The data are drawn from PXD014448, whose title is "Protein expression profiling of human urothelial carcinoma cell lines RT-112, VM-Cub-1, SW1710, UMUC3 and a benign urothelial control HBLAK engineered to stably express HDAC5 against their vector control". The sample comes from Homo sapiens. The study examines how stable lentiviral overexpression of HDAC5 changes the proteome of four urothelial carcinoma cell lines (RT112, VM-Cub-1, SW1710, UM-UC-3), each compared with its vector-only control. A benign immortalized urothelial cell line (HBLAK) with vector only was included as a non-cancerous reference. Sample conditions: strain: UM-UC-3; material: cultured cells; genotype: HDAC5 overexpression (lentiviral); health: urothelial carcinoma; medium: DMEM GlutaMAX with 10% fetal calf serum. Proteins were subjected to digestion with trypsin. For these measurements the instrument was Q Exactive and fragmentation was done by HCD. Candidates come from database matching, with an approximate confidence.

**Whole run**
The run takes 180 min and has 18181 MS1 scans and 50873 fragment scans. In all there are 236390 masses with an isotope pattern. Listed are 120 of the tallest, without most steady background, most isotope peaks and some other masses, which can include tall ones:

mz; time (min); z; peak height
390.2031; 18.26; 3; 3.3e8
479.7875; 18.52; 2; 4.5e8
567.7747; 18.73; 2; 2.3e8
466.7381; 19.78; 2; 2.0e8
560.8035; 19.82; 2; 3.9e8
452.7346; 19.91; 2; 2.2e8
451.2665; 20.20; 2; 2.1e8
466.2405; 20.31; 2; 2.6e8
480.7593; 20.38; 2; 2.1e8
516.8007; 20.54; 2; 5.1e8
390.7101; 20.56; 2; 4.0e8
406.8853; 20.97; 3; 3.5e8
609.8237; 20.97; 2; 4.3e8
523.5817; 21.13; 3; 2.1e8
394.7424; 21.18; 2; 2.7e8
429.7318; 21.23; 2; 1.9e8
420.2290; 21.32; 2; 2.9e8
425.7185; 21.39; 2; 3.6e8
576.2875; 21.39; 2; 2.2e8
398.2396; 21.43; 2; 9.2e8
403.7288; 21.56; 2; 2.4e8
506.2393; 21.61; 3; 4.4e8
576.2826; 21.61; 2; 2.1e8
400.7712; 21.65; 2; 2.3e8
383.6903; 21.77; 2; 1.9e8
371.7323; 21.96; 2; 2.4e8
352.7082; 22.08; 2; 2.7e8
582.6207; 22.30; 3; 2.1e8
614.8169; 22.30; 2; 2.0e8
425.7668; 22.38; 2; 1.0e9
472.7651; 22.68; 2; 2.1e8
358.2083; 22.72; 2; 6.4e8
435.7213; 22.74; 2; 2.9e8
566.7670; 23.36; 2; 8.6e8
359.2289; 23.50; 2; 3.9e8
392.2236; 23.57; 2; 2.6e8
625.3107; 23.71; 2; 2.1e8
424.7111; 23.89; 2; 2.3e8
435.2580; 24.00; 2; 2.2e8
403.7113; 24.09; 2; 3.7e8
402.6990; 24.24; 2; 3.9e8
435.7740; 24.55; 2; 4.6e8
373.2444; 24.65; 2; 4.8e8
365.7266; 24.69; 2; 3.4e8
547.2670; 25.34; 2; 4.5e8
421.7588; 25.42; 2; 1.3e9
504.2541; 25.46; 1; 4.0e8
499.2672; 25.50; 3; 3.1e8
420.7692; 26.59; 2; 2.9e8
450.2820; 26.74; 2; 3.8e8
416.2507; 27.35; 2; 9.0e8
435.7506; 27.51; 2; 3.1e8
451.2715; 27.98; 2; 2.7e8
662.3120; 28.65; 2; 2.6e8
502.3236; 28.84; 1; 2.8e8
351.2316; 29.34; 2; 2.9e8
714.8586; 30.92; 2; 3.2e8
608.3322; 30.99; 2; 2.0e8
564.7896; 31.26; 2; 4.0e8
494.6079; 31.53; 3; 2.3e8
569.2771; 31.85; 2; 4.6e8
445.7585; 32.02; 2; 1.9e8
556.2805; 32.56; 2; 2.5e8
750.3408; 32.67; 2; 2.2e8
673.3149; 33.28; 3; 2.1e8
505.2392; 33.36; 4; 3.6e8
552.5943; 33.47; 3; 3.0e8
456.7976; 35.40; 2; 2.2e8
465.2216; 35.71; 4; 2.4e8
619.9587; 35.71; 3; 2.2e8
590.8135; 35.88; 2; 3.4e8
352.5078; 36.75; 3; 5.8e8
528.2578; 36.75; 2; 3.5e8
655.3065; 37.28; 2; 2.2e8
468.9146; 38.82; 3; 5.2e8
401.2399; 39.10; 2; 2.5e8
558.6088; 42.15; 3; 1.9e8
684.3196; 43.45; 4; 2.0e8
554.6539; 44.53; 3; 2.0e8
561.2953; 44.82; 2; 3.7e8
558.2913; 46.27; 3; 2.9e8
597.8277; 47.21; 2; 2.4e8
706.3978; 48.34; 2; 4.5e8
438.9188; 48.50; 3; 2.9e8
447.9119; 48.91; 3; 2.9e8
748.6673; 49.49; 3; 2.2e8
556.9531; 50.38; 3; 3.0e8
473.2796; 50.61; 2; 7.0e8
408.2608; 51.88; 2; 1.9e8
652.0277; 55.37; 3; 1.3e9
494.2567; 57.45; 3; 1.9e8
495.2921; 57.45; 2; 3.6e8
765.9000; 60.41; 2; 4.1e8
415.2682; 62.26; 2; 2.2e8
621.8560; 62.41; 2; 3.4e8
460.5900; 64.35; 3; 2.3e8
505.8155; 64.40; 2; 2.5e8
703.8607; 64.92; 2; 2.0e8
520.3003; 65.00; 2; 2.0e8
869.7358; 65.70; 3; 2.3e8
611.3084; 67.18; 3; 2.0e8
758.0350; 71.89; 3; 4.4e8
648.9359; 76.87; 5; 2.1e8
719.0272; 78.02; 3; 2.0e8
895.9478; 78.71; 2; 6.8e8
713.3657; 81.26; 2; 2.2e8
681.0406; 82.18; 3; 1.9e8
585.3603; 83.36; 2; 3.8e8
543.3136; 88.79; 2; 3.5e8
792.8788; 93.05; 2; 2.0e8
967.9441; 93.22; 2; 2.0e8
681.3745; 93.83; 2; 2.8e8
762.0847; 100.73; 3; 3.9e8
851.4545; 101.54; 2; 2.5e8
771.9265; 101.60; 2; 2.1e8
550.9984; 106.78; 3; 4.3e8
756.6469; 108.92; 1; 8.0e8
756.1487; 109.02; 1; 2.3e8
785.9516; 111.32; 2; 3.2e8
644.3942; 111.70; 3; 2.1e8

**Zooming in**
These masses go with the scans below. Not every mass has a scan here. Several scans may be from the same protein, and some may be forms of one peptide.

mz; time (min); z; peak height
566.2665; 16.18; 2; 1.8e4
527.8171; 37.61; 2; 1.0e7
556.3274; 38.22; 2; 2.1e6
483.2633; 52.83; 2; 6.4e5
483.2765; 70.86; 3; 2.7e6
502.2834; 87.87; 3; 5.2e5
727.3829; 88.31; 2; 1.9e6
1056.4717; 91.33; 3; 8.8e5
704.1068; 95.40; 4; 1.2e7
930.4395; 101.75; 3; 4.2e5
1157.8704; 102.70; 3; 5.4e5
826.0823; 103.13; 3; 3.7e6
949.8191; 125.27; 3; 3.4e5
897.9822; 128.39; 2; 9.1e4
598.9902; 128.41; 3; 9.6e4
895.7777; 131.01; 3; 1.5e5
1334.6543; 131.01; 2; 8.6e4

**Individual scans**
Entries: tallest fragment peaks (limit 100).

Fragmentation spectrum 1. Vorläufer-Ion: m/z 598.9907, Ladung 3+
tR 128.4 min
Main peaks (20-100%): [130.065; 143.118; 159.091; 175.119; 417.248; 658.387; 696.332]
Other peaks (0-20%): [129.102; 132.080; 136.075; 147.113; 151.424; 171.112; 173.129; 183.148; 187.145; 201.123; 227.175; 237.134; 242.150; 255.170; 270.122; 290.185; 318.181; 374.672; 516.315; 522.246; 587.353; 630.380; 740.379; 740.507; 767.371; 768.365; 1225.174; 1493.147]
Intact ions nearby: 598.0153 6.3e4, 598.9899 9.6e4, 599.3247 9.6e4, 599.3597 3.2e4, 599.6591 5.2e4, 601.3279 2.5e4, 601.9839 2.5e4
Peak annotations: 175.119 is y1, 696.332 is y6, 767.371 is y7, 171.112 is b1, 318.181 is b2, 417.248 is b3, 516.315 is b4, 587.353 is b5, 658.387 is b6, 143.118 is a1, 290.185 is a2, 242.150 is internal VAA, 136.075 is imm Y, 159.091 is imm W
Suggested sequence: [+57.0215]-IFVVAAALWAGYSVDR (confidence 0.90)

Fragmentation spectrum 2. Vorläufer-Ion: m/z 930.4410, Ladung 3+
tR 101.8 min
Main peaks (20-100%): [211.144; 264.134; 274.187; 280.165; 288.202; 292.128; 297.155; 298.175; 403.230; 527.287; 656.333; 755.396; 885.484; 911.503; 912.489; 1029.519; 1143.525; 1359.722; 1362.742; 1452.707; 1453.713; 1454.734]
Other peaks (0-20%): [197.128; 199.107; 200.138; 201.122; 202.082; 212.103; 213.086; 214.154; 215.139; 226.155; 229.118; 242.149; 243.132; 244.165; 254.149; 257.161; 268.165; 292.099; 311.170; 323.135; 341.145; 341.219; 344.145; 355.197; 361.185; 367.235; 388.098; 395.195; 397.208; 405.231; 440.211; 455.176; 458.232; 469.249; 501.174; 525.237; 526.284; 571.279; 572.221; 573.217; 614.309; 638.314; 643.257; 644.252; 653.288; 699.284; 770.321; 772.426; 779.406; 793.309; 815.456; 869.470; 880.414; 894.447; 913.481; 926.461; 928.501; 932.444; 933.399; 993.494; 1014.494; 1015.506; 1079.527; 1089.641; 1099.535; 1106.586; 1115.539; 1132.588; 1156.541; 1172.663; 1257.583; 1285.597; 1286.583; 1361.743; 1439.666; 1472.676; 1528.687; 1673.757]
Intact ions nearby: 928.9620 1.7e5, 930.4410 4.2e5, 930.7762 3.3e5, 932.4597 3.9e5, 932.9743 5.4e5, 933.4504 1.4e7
Peak annotations: 395.195 is y3, 699.284 is y6, 770.321 is y7, 933.399 is y8, 1143.525 is y10, 1439.666 is y13, 1673.757 is y15, 571.279 is b6, 1115.539 is b11, 341.145 is y6-H2O^2
Suggested sequence: QGQSGIISC[+57.0215]IAFSPAQPLYAC[+57.0215]GSYGR via the M+1 peak (confidence 0.65); else other (confidence 0.35)

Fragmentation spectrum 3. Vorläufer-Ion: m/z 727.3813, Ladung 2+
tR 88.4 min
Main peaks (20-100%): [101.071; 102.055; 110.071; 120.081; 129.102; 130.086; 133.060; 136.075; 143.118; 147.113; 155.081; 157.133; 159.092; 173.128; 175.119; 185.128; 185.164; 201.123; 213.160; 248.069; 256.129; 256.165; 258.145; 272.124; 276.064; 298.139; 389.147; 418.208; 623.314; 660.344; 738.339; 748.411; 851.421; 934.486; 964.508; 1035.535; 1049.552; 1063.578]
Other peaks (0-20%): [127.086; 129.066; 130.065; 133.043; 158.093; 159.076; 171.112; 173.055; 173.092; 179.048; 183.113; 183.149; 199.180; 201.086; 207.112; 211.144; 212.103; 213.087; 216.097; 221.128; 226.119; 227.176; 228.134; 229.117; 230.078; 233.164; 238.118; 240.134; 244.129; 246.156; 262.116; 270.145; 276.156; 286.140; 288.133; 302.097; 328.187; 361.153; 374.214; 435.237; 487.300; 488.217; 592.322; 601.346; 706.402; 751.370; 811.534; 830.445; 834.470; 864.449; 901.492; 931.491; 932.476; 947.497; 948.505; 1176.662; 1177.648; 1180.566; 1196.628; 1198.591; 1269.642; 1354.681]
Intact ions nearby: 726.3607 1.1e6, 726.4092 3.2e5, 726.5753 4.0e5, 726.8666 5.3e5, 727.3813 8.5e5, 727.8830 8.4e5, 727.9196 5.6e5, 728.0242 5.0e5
Peak annotations: 175.119 is y1, 246.156 is y2, 374.214 is y3, 487.300 is y4, 601.346 is y5, 748.411 is y6, 934.486 is y7, 1035.535 is y8, 1198.591 is y9, 1269.642 is y10, 185.128 is b2, 256.165 is b3, 158.093 is y1-NH3, 157.133 is a2, 101.071 is imm Q, 120.081 is imm F, 136.075 is imm Y, 159.092 is imm W
Suggested sequence: AIAYTWFNLQAR (confidence 0.99)

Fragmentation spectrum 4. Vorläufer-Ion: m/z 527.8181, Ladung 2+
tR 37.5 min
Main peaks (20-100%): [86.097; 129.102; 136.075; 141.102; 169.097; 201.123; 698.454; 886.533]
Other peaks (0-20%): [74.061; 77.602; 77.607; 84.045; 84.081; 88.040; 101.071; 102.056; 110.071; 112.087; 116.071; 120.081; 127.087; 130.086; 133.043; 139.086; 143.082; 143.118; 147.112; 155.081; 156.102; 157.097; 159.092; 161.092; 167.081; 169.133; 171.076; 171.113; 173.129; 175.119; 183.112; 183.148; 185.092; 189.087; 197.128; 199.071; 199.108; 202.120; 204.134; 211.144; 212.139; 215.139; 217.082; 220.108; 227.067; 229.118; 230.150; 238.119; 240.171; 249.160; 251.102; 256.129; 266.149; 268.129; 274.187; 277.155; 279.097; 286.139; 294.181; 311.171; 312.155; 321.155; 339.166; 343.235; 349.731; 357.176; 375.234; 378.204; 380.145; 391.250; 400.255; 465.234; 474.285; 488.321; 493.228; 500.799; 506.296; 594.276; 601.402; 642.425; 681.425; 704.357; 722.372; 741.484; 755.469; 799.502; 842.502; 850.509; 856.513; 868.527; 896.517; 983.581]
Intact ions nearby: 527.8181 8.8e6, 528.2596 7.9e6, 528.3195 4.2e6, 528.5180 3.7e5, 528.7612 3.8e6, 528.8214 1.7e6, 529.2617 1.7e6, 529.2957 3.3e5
Peak annotations: 175.119 is y1, 274.187 is y2, 375.234 is y3, 488.321 is y4, 601.402 is y5, 698.454 is y6, 349.731 is y6^2, 799.502 is y7, 400.255 is y7^2, 886.533 is y8, 983.581 is y9, 169.097 is b2, 256.129 is b3, 357.176 is b4, 681.425 is y6-NH3, 391.250 is y7-H2O^2, 868.527 is y8-H2O, 238.119 is b3-H2O, 339.166 is b4-H2O, 141.102 is a2, 268.129 is internal PST-H2O, 286.139 is internal PST, 74.061 is imm T, 86.097 is imm L/I, 112.087 is imm R-NH3
Suggested sequence: APSTPLLTVR (confidence 0.99)

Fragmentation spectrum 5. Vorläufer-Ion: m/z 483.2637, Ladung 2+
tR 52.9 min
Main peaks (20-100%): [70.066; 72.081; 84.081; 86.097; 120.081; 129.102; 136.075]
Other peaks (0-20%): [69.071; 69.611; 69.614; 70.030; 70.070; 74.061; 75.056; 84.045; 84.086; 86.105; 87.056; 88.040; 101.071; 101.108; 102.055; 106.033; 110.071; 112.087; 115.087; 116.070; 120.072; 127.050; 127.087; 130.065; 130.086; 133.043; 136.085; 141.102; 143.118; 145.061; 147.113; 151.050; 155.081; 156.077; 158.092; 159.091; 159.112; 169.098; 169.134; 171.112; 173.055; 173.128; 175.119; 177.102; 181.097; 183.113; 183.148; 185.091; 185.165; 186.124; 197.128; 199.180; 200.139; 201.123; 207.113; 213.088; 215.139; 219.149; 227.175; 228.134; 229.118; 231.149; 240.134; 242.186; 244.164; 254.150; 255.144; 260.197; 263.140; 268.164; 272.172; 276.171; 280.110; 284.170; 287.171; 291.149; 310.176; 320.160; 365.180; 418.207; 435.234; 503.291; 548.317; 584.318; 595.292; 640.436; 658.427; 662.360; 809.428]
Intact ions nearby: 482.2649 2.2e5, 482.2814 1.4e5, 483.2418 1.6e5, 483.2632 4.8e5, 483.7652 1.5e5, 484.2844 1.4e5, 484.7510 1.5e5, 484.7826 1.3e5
Peak annotations: 175.119 is y1, 272.172 is y2, 435.234 is y3, 548.317 is y4, 662.360 is y5, 809.428 is y6, 418.207 is b3, 158.092 is y1-NH3, 255.144 is y2-NH3, 129.102 is a1, 276.171 is a2, 200.139 is internal NL-CO, 228.134 is internal NL, 70.066 is imm P, 72.081 is imm V, 86.097 is imm L/I, 87.056 is imm N, 112.087 is imm R-NH3, 120.081 is imm F, 136.075 is imm Y
Suggested sequence: [+57.0215]-VFNLYPR (confidence 0.75); else other (confidence 0.25)

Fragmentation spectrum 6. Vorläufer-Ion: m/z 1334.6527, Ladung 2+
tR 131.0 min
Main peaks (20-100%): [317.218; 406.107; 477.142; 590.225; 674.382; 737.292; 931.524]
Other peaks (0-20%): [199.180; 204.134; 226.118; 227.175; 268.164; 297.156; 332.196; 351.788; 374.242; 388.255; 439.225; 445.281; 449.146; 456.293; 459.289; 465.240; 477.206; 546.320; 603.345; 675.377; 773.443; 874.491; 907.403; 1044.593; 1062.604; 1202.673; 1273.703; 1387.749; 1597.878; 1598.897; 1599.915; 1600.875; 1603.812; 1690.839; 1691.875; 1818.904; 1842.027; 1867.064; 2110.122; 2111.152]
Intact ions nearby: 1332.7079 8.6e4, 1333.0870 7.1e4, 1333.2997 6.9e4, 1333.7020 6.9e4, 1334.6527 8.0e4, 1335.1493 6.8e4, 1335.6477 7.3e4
Peak annotations: 317.218 is y3, 388.255 is y4, 459.289 is y5, 546.320 is y6, 603.345 is y7, 674.382 is y8, 773.443 is y9, 874.491 is y10, 931.524 is y11, 1044.593 is y12, 1202.673 is y14, 1273.703 is y15, 1387.749 is y16, 1603.812 is y18, 1690.839 is y19, 1818.904 is y21, 406.107 is b3, 477.142 is b4, 590.225 is b5, 737.292 is b6, 907.403 is b8, 449.146 is a4, 332.196 is internal FAL, 374.242 is internal LFL, 445.281 is internal ALFL
Suggested sequence: C[+39.9949]DFALFLGASSENAGTLGTVAGSAAGLK (confidence 0.70); else other (confidence 0.30)

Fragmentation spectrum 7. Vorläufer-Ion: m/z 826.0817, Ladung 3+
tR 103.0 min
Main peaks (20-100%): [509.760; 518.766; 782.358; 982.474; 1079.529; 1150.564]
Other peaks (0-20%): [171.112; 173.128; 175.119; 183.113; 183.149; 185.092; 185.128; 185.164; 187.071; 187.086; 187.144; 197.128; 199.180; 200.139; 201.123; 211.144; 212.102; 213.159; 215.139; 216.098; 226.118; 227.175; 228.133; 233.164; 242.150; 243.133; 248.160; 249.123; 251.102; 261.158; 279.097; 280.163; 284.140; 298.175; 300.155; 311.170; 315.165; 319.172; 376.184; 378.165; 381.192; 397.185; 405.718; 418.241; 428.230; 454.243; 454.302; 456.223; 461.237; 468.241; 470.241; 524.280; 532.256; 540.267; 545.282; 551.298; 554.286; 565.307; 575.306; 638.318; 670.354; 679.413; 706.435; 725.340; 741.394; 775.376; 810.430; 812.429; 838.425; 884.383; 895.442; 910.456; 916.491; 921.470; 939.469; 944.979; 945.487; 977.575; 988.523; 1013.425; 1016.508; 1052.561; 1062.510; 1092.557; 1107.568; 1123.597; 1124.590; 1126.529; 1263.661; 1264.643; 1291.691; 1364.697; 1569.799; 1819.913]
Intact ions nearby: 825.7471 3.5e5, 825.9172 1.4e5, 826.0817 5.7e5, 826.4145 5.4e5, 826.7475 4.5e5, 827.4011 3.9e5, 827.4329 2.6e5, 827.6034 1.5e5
Peak annotations: 175.119 is y1, 319.172 is y3, 418.241 is y4, 565.307 is y5, 725.340 is y6, 782.358 is y7, 895.442 is y8, 982.474 is y9, 1079.529 is y10, 540.267 is y10^2, 1150.564 is y11, 1263.661 is y12, 1364.697 is y13, 1062.510 is y10-NH3, 1819.913 is y18-CH4SO, 183.113 is a2, 280.163 is a3, 298.175 is internal PSL, 381.192 is internal PPW, 454.243 is internal WVPA, 551.298 is internal PWVPA
Suggested sequence: [+42.0106]-APPWVPAM[+15.9949]GFTLAPSLGC[+57.0215]FVGSR (confidence 0.90)

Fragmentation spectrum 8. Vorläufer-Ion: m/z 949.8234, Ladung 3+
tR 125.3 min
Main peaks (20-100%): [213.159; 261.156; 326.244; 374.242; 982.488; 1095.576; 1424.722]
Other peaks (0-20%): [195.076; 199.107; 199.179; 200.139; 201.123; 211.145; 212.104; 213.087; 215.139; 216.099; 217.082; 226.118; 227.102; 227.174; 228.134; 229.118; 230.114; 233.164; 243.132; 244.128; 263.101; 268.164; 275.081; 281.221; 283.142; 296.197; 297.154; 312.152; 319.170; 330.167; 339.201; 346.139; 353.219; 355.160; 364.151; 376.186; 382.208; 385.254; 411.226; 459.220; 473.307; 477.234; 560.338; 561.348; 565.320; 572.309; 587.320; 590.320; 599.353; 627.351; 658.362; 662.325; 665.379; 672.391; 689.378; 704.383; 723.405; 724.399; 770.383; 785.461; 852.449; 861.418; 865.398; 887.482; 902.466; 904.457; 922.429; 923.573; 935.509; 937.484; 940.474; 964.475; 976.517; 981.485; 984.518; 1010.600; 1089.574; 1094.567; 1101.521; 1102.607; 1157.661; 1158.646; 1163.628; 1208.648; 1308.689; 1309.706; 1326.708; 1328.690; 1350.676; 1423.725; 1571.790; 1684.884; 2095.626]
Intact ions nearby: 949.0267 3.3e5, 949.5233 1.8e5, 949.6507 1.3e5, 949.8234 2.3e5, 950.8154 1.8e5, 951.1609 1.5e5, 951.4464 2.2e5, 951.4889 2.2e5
Peak annotations: -
Suggested sequence: no peptide assigned

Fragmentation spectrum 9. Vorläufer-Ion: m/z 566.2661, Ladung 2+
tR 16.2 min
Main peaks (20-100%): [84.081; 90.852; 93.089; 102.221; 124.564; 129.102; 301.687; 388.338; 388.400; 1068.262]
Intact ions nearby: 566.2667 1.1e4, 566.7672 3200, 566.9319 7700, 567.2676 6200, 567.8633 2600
Peak annotations: 129.102 is y1-H2O, 84.081 is imm K-NH3
Suggested sequence: KLNDADPDDK via the M+1 peak (confidence 0.30); else KLN[+0.9840]DADPDDK (confidence 0.10); else other (confidence 0.60)
Deamidation and a 13C precursor both add about 1 Da.

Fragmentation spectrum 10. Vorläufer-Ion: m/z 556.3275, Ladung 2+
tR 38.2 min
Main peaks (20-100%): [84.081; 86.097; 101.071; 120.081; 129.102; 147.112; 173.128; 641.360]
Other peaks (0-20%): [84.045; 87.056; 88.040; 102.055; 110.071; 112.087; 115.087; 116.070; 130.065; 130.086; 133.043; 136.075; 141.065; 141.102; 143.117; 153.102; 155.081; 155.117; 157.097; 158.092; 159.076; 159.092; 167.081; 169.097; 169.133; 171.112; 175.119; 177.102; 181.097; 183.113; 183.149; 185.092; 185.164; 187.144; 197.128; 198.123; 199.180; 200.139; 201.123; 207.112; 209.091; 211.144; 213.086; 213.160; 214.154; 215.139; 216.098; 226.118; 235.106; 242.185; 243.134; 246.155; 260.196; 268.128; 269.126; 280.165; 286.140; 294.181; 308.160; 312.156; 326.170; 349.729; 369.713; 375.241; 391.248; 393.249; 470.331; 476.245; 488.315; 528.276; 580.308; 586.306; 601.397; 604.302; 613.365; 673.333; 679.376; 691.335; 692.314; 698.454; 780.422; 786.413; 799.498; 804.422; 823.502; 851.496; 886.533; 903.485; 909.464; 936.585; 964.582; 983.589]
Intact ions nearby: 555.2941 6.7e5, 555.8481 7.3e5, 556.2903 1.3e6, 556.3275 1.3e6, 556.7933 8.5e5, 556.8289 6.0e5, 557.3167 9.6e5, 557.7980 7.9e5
Relative to scan 4, this peptide measures about 57.02 Da heavier. The peaks in common include scan 4's y3, y4, y5, y6, y6^2, y7, y8 and y9. Shifted by that mass: scan 4's b2 to 226.118.
Peak annotations: 175.119 is y1, 375.241 is y3, 488.315 is y4, 601.397 is y5, 698.454 is y6, 349.729 is y6^2, 799.498 is y7, 886.533 is y8, 983.589 is y9, 226.118 is b2, 158.092 is y1-NH3, 391.248 is y7-H2O^2, 101.071 is a1, 198.123 is a2, 268.128 is internal PST-H2O, 286.140 is internal PST, 86.097 is imm L/I, 112.087 is imm R-NH3
Suggested sequence: [+57.0215]-APSTPLLTVR (confidence 0.70); else other (confidence 0.30)

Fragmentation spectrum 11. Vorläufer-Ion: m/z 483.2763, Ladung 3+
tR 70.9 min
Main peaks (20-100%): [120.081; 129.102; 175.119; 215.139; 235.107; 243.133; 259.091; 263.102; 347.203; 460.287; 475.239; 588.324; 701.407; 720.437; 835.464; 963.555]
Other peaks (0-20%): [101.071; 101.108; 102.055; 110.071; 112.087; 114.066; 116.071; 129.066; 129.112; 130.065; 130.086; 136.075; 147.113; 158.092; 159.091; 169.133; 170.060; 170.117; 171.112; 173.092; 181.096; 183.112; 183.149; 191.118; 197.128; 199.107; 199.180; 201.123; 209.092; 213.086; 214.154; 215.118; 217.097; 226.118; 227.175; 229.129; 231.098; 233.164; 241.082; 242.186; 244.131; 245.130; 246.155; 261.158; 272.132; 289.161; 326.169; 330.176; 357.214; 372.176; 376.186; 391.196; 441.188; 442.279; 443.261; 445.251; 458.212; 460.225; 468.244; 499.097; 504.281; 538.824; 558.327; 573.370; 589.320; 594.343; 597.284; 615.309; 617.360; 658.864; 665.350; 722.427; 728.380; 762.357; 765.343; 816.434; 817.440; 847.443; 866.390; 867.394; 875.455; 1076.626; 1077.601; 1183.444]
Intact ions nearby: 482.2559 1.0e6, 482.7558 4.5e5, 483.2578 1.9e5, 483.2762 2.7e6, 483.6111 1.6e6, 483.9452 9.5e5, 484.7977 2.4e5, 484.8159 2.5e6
Peak annotations: 175.119 is y1, 246.155 is y2, 347.203 is y3, 460.287 is y4, 573.370 is y5, 720.437 is y6, 835.464 is y7, 963.555 is y8, 538.824 is y9^2, 243.133 is b2, 372.176 is b3, 728.380 is b6, 875.455 is b7, 158.092 is y1-NH3, 229.129 is y2-NH3, 330.176 is y3-NH3, 442.279 is y4-H2O, 443.261 is y4-NH3, 594.343 is y10-H2O^2, 658.864 is y11-H2O^2, 215.139 is a2, 173.092 is internal TA, 199.180 is internal LL-CO, 227.175 is internal LL, 231.098 is internal EE-CO, 233.164 is internal FL-CO, 241.082 is internal EE-H2O, 242.186 is internal IK, 244.131 is internal KD, 259.091 is internal EE, 261.158 is internal FL, 357.214 is internal IKD, 391.196 is internal KDF, 504.281 is internal IKDF, 101.108 is imm K, 102.055 is imm E, 112.087 is imm R-NH3, 120.081 is imm F, 129.112 is imm R
Suggested sequence: IEEIKDFLLTAR (confidence 0.99)
Probably mixed in: FDLIWNR/2 at m/z 482.26, with 263.102 is b2, 289.161 is y2, 376.186 is b3, 475.239 is y3, 588.324 is y4, 701.407 is y5, 816.434 is y6

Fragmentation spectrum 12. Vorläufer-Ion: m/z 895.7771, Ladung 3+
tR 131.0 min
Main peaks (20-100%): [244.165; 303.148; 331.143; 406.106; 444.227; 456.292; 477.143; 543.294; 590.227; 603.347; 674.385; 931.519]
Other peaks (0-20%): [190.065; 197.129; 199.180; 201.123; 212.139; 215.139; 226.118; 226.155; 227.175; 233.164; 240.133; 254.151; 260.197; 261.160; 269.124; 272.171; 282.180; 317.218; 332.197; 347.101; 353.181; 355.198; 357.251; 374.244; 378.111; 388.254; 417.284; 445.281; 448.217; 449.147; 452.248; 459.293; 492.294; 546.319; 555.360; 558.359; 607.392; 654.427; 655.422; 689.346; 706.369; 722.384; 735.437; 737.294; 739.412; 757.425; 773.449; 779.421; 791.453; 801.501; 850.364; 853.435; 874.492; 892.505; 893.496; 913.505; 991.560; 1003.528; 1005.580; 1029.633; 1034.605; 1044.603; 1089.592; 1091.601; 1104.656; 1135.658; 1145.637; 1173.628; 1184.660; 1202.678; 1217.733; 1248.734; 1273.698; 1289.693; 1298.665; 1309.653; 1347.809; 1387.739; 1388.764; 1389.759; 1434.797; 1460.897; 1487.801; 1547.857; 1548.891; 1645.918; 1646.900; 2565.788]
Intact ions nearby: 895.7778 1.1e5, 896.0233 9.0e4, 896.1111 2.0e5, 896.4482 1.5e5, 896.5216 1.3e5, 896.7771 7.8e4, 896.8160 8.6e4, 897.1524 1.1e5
Peak annotations: 260.197 is y2, 317.218 is y3, 388.254 is y4, 459.293 is y5, 546.319 is y6, 603.347 is y7, 674.385 is y8, 773.449 is y9, 874.492 is y10, 931.519 is y11, 1044.603 is y12, 1145.637 is y13, 1202.678 is y14, 1273.698 is y15, 1387.739 is y16, 913.505 is y11-H2O, 1184.660 is y14-H2O
Suggested sequence: C[+57.0215]DFALFLGASSENAGTLGTVAGSAAGLK (confidence 0.99)

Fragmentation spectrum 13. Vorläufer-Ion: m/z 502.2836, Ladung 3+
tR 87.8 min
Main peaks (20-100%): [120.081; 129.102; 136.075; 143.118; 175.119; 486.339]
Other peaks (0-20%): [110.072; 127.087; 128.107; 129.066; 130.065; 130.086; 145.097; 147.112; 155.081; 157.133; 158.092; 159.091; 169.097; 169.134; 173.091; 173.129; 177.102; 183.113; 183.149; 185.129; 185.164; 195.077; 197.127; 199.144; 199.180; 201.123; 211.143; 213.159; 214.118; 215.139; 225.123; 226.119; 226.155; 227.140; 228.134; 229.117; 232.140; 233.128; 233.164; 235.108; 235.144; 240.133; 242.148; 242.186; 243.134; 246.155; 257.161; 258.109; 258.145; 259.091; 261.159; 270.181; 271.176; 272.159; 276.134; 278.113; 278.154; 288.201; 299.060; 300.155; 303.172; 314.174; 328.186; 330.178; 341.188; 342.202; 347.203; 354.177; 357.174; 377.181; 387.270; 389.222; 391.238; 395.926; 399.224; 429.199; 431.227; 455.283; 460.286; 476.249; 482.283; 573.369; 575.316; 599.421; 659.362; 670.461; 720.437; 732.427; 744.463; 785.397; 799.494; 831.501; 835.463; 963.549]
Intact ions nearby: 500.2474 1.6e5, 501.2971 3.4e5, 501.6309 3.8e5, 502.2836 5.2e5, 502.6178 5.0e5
Compared with scan 11, this peptide measures about 57.02 Da heavier. Shared peaks include that scan's y1, y2, y3, y4, y5, y6 and y7. Shifted by that mass: that scan's b2 to 300.155, b3 to 429.199, b6 to 785.397.
Peak annotations: 175.119 is y1, 246.155 is y2, 347.203 is y3, 460.286 is y4, 573.369 is y5, 720.437 is y6, 835.463 is y7, 482.283 is y8^2, 300.155 is b2, 429.199 is b3, 785.397 is b6, 158.092 is y1-NH3, 330.178 is y3-NH3, 143.118 is a1, 272.159 is a2, 120.081 is imm F
Suggested sequence: [+57.0215]-IEEIKDFLLTAR (confidence 0.70); else other (confidence 0.30)

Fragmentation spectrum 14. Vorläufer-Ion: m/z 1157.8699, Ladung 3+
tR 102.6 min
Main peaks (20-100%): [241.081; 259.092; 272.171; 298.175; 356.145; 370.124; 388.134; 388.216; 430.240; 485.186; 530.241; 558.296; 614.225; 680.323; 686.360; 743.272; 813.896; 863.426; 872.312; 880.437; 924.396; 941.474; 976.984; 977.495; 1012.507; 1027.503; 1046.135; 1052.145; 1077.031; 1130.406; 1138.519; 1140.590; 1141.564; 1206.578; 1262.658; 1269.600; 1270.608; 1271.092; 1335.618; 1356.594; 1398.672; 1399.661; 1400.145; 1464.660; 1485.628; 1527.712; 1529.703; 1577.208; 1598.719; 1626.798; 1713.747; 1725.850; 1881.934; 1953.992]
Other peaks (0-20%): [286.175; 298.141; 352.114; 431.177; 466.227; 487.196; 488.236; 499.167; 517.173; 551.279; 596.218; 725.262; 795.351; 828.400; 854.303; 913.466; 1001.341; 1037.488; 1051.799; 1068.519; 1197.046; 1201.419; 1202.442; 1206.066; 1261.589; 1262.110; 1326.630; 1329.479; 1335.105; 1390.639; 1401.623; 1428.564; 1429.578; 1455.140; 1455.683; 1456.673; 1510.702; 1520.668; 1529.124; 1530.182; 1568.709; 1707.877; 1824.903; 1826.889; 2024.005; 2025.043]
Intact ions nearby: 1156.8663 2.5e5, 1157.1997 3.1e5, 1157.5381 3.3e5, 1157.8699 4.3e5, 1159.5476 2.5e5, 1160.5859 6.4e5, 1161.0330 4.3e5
Peak annotations: -
Suggested sequence: no confident match

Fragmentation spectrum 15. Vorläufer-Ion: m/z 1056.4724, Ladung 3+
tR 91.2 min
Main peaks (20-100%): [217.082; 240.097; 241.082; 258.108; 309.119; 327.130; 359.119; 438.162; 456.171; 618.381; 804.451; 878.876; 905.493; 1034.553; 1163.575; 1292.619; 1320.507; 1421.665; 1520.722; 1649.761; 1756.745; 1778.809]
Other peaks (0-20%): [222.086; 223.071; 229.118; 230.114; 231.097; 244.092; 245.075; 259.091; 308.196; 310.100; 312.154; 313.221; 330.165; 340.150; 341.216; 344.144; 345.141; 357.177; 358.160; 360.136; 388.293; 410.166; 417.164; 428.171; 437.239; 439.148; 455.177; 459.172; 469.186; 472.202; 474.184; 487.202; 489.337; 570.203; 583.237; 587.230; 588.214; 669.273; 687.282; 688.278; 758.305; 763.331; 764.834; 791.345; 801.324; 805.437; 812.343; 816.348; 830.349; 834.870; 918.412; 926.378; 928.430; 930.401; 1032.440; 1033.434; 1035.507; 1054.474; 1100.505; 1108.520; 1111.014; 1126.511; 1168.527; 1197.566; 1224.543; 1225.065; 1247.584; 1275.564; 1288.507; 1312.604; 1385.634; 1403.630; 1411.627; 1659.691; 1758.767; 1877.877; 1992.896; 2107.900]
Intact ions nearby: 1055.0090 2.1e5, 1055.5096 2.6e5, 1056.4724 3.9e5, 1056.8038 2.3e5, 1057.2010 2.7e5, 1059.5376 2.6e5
Peak annotations: -
Suggested sequence: not identified

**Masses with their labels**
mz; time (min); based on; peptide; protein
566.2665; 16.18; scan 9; KLNDADPDDK via the M+1 peak (only a guess); PRP4K, if the peptide is right
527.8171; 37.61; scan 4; APSTPLLTVR; EIF2A
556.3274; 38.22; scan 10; [+57.0215]-APSTPLLTVR (uncertain); EIF2A, if the peptide is right
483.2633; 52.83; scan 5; [+57.0215]-VFNLYPR (uncertain); DPYSL2, if the peptide is right
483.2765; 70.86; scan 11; IEEIKDFLLTAR; RPL38
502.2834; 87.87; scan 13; [+57.0215]-IEEIKDFLLTAR (uncertain); RPL38, if the peptide is right
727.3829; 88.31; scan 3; AIAYTWFNLQAR; NFIB
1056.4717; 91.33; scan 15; unknown; -
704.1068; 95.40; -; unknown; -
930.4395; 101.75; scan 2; QGQSGIISC[+57.0215]IAFSPAQPLYAC[+57.0215]GSYGR via the M+1 peak (uncertain); WRAP53, if the peptide is right
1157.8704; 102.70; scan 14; unknown; -
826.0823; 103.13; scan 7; [+42.0106]-APPWVPAM[+15.9949]GFTLAPSLGC[+57.0215]FVGSR; TSPO
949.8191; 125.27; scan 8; unknown; -
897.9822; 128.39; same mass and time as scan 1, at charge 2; [+57.0215]-IFVVAAALWAGYSVDR; CAD
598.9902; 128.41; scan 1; [+57.0215]-IFVVAAALWAGYSVDR; CAD
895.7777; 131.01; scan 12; C[+57.0215]DFALFLGASSENAGTLGTVAGSAAGLK; CAD
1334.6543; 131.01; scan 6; C[+39.9949]DFALFLGASSENAGTLGTVAGSAAGLK (uncertain); CAD, if the peptide is right

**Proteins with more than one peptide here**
- Scans 1 and 12: 2 peptides of Multifunctional protein CAD (CAD, P27708). These scans cover residues 810-825 and 1529-1556 of its 2225 residues. Scan 6 may belong here too.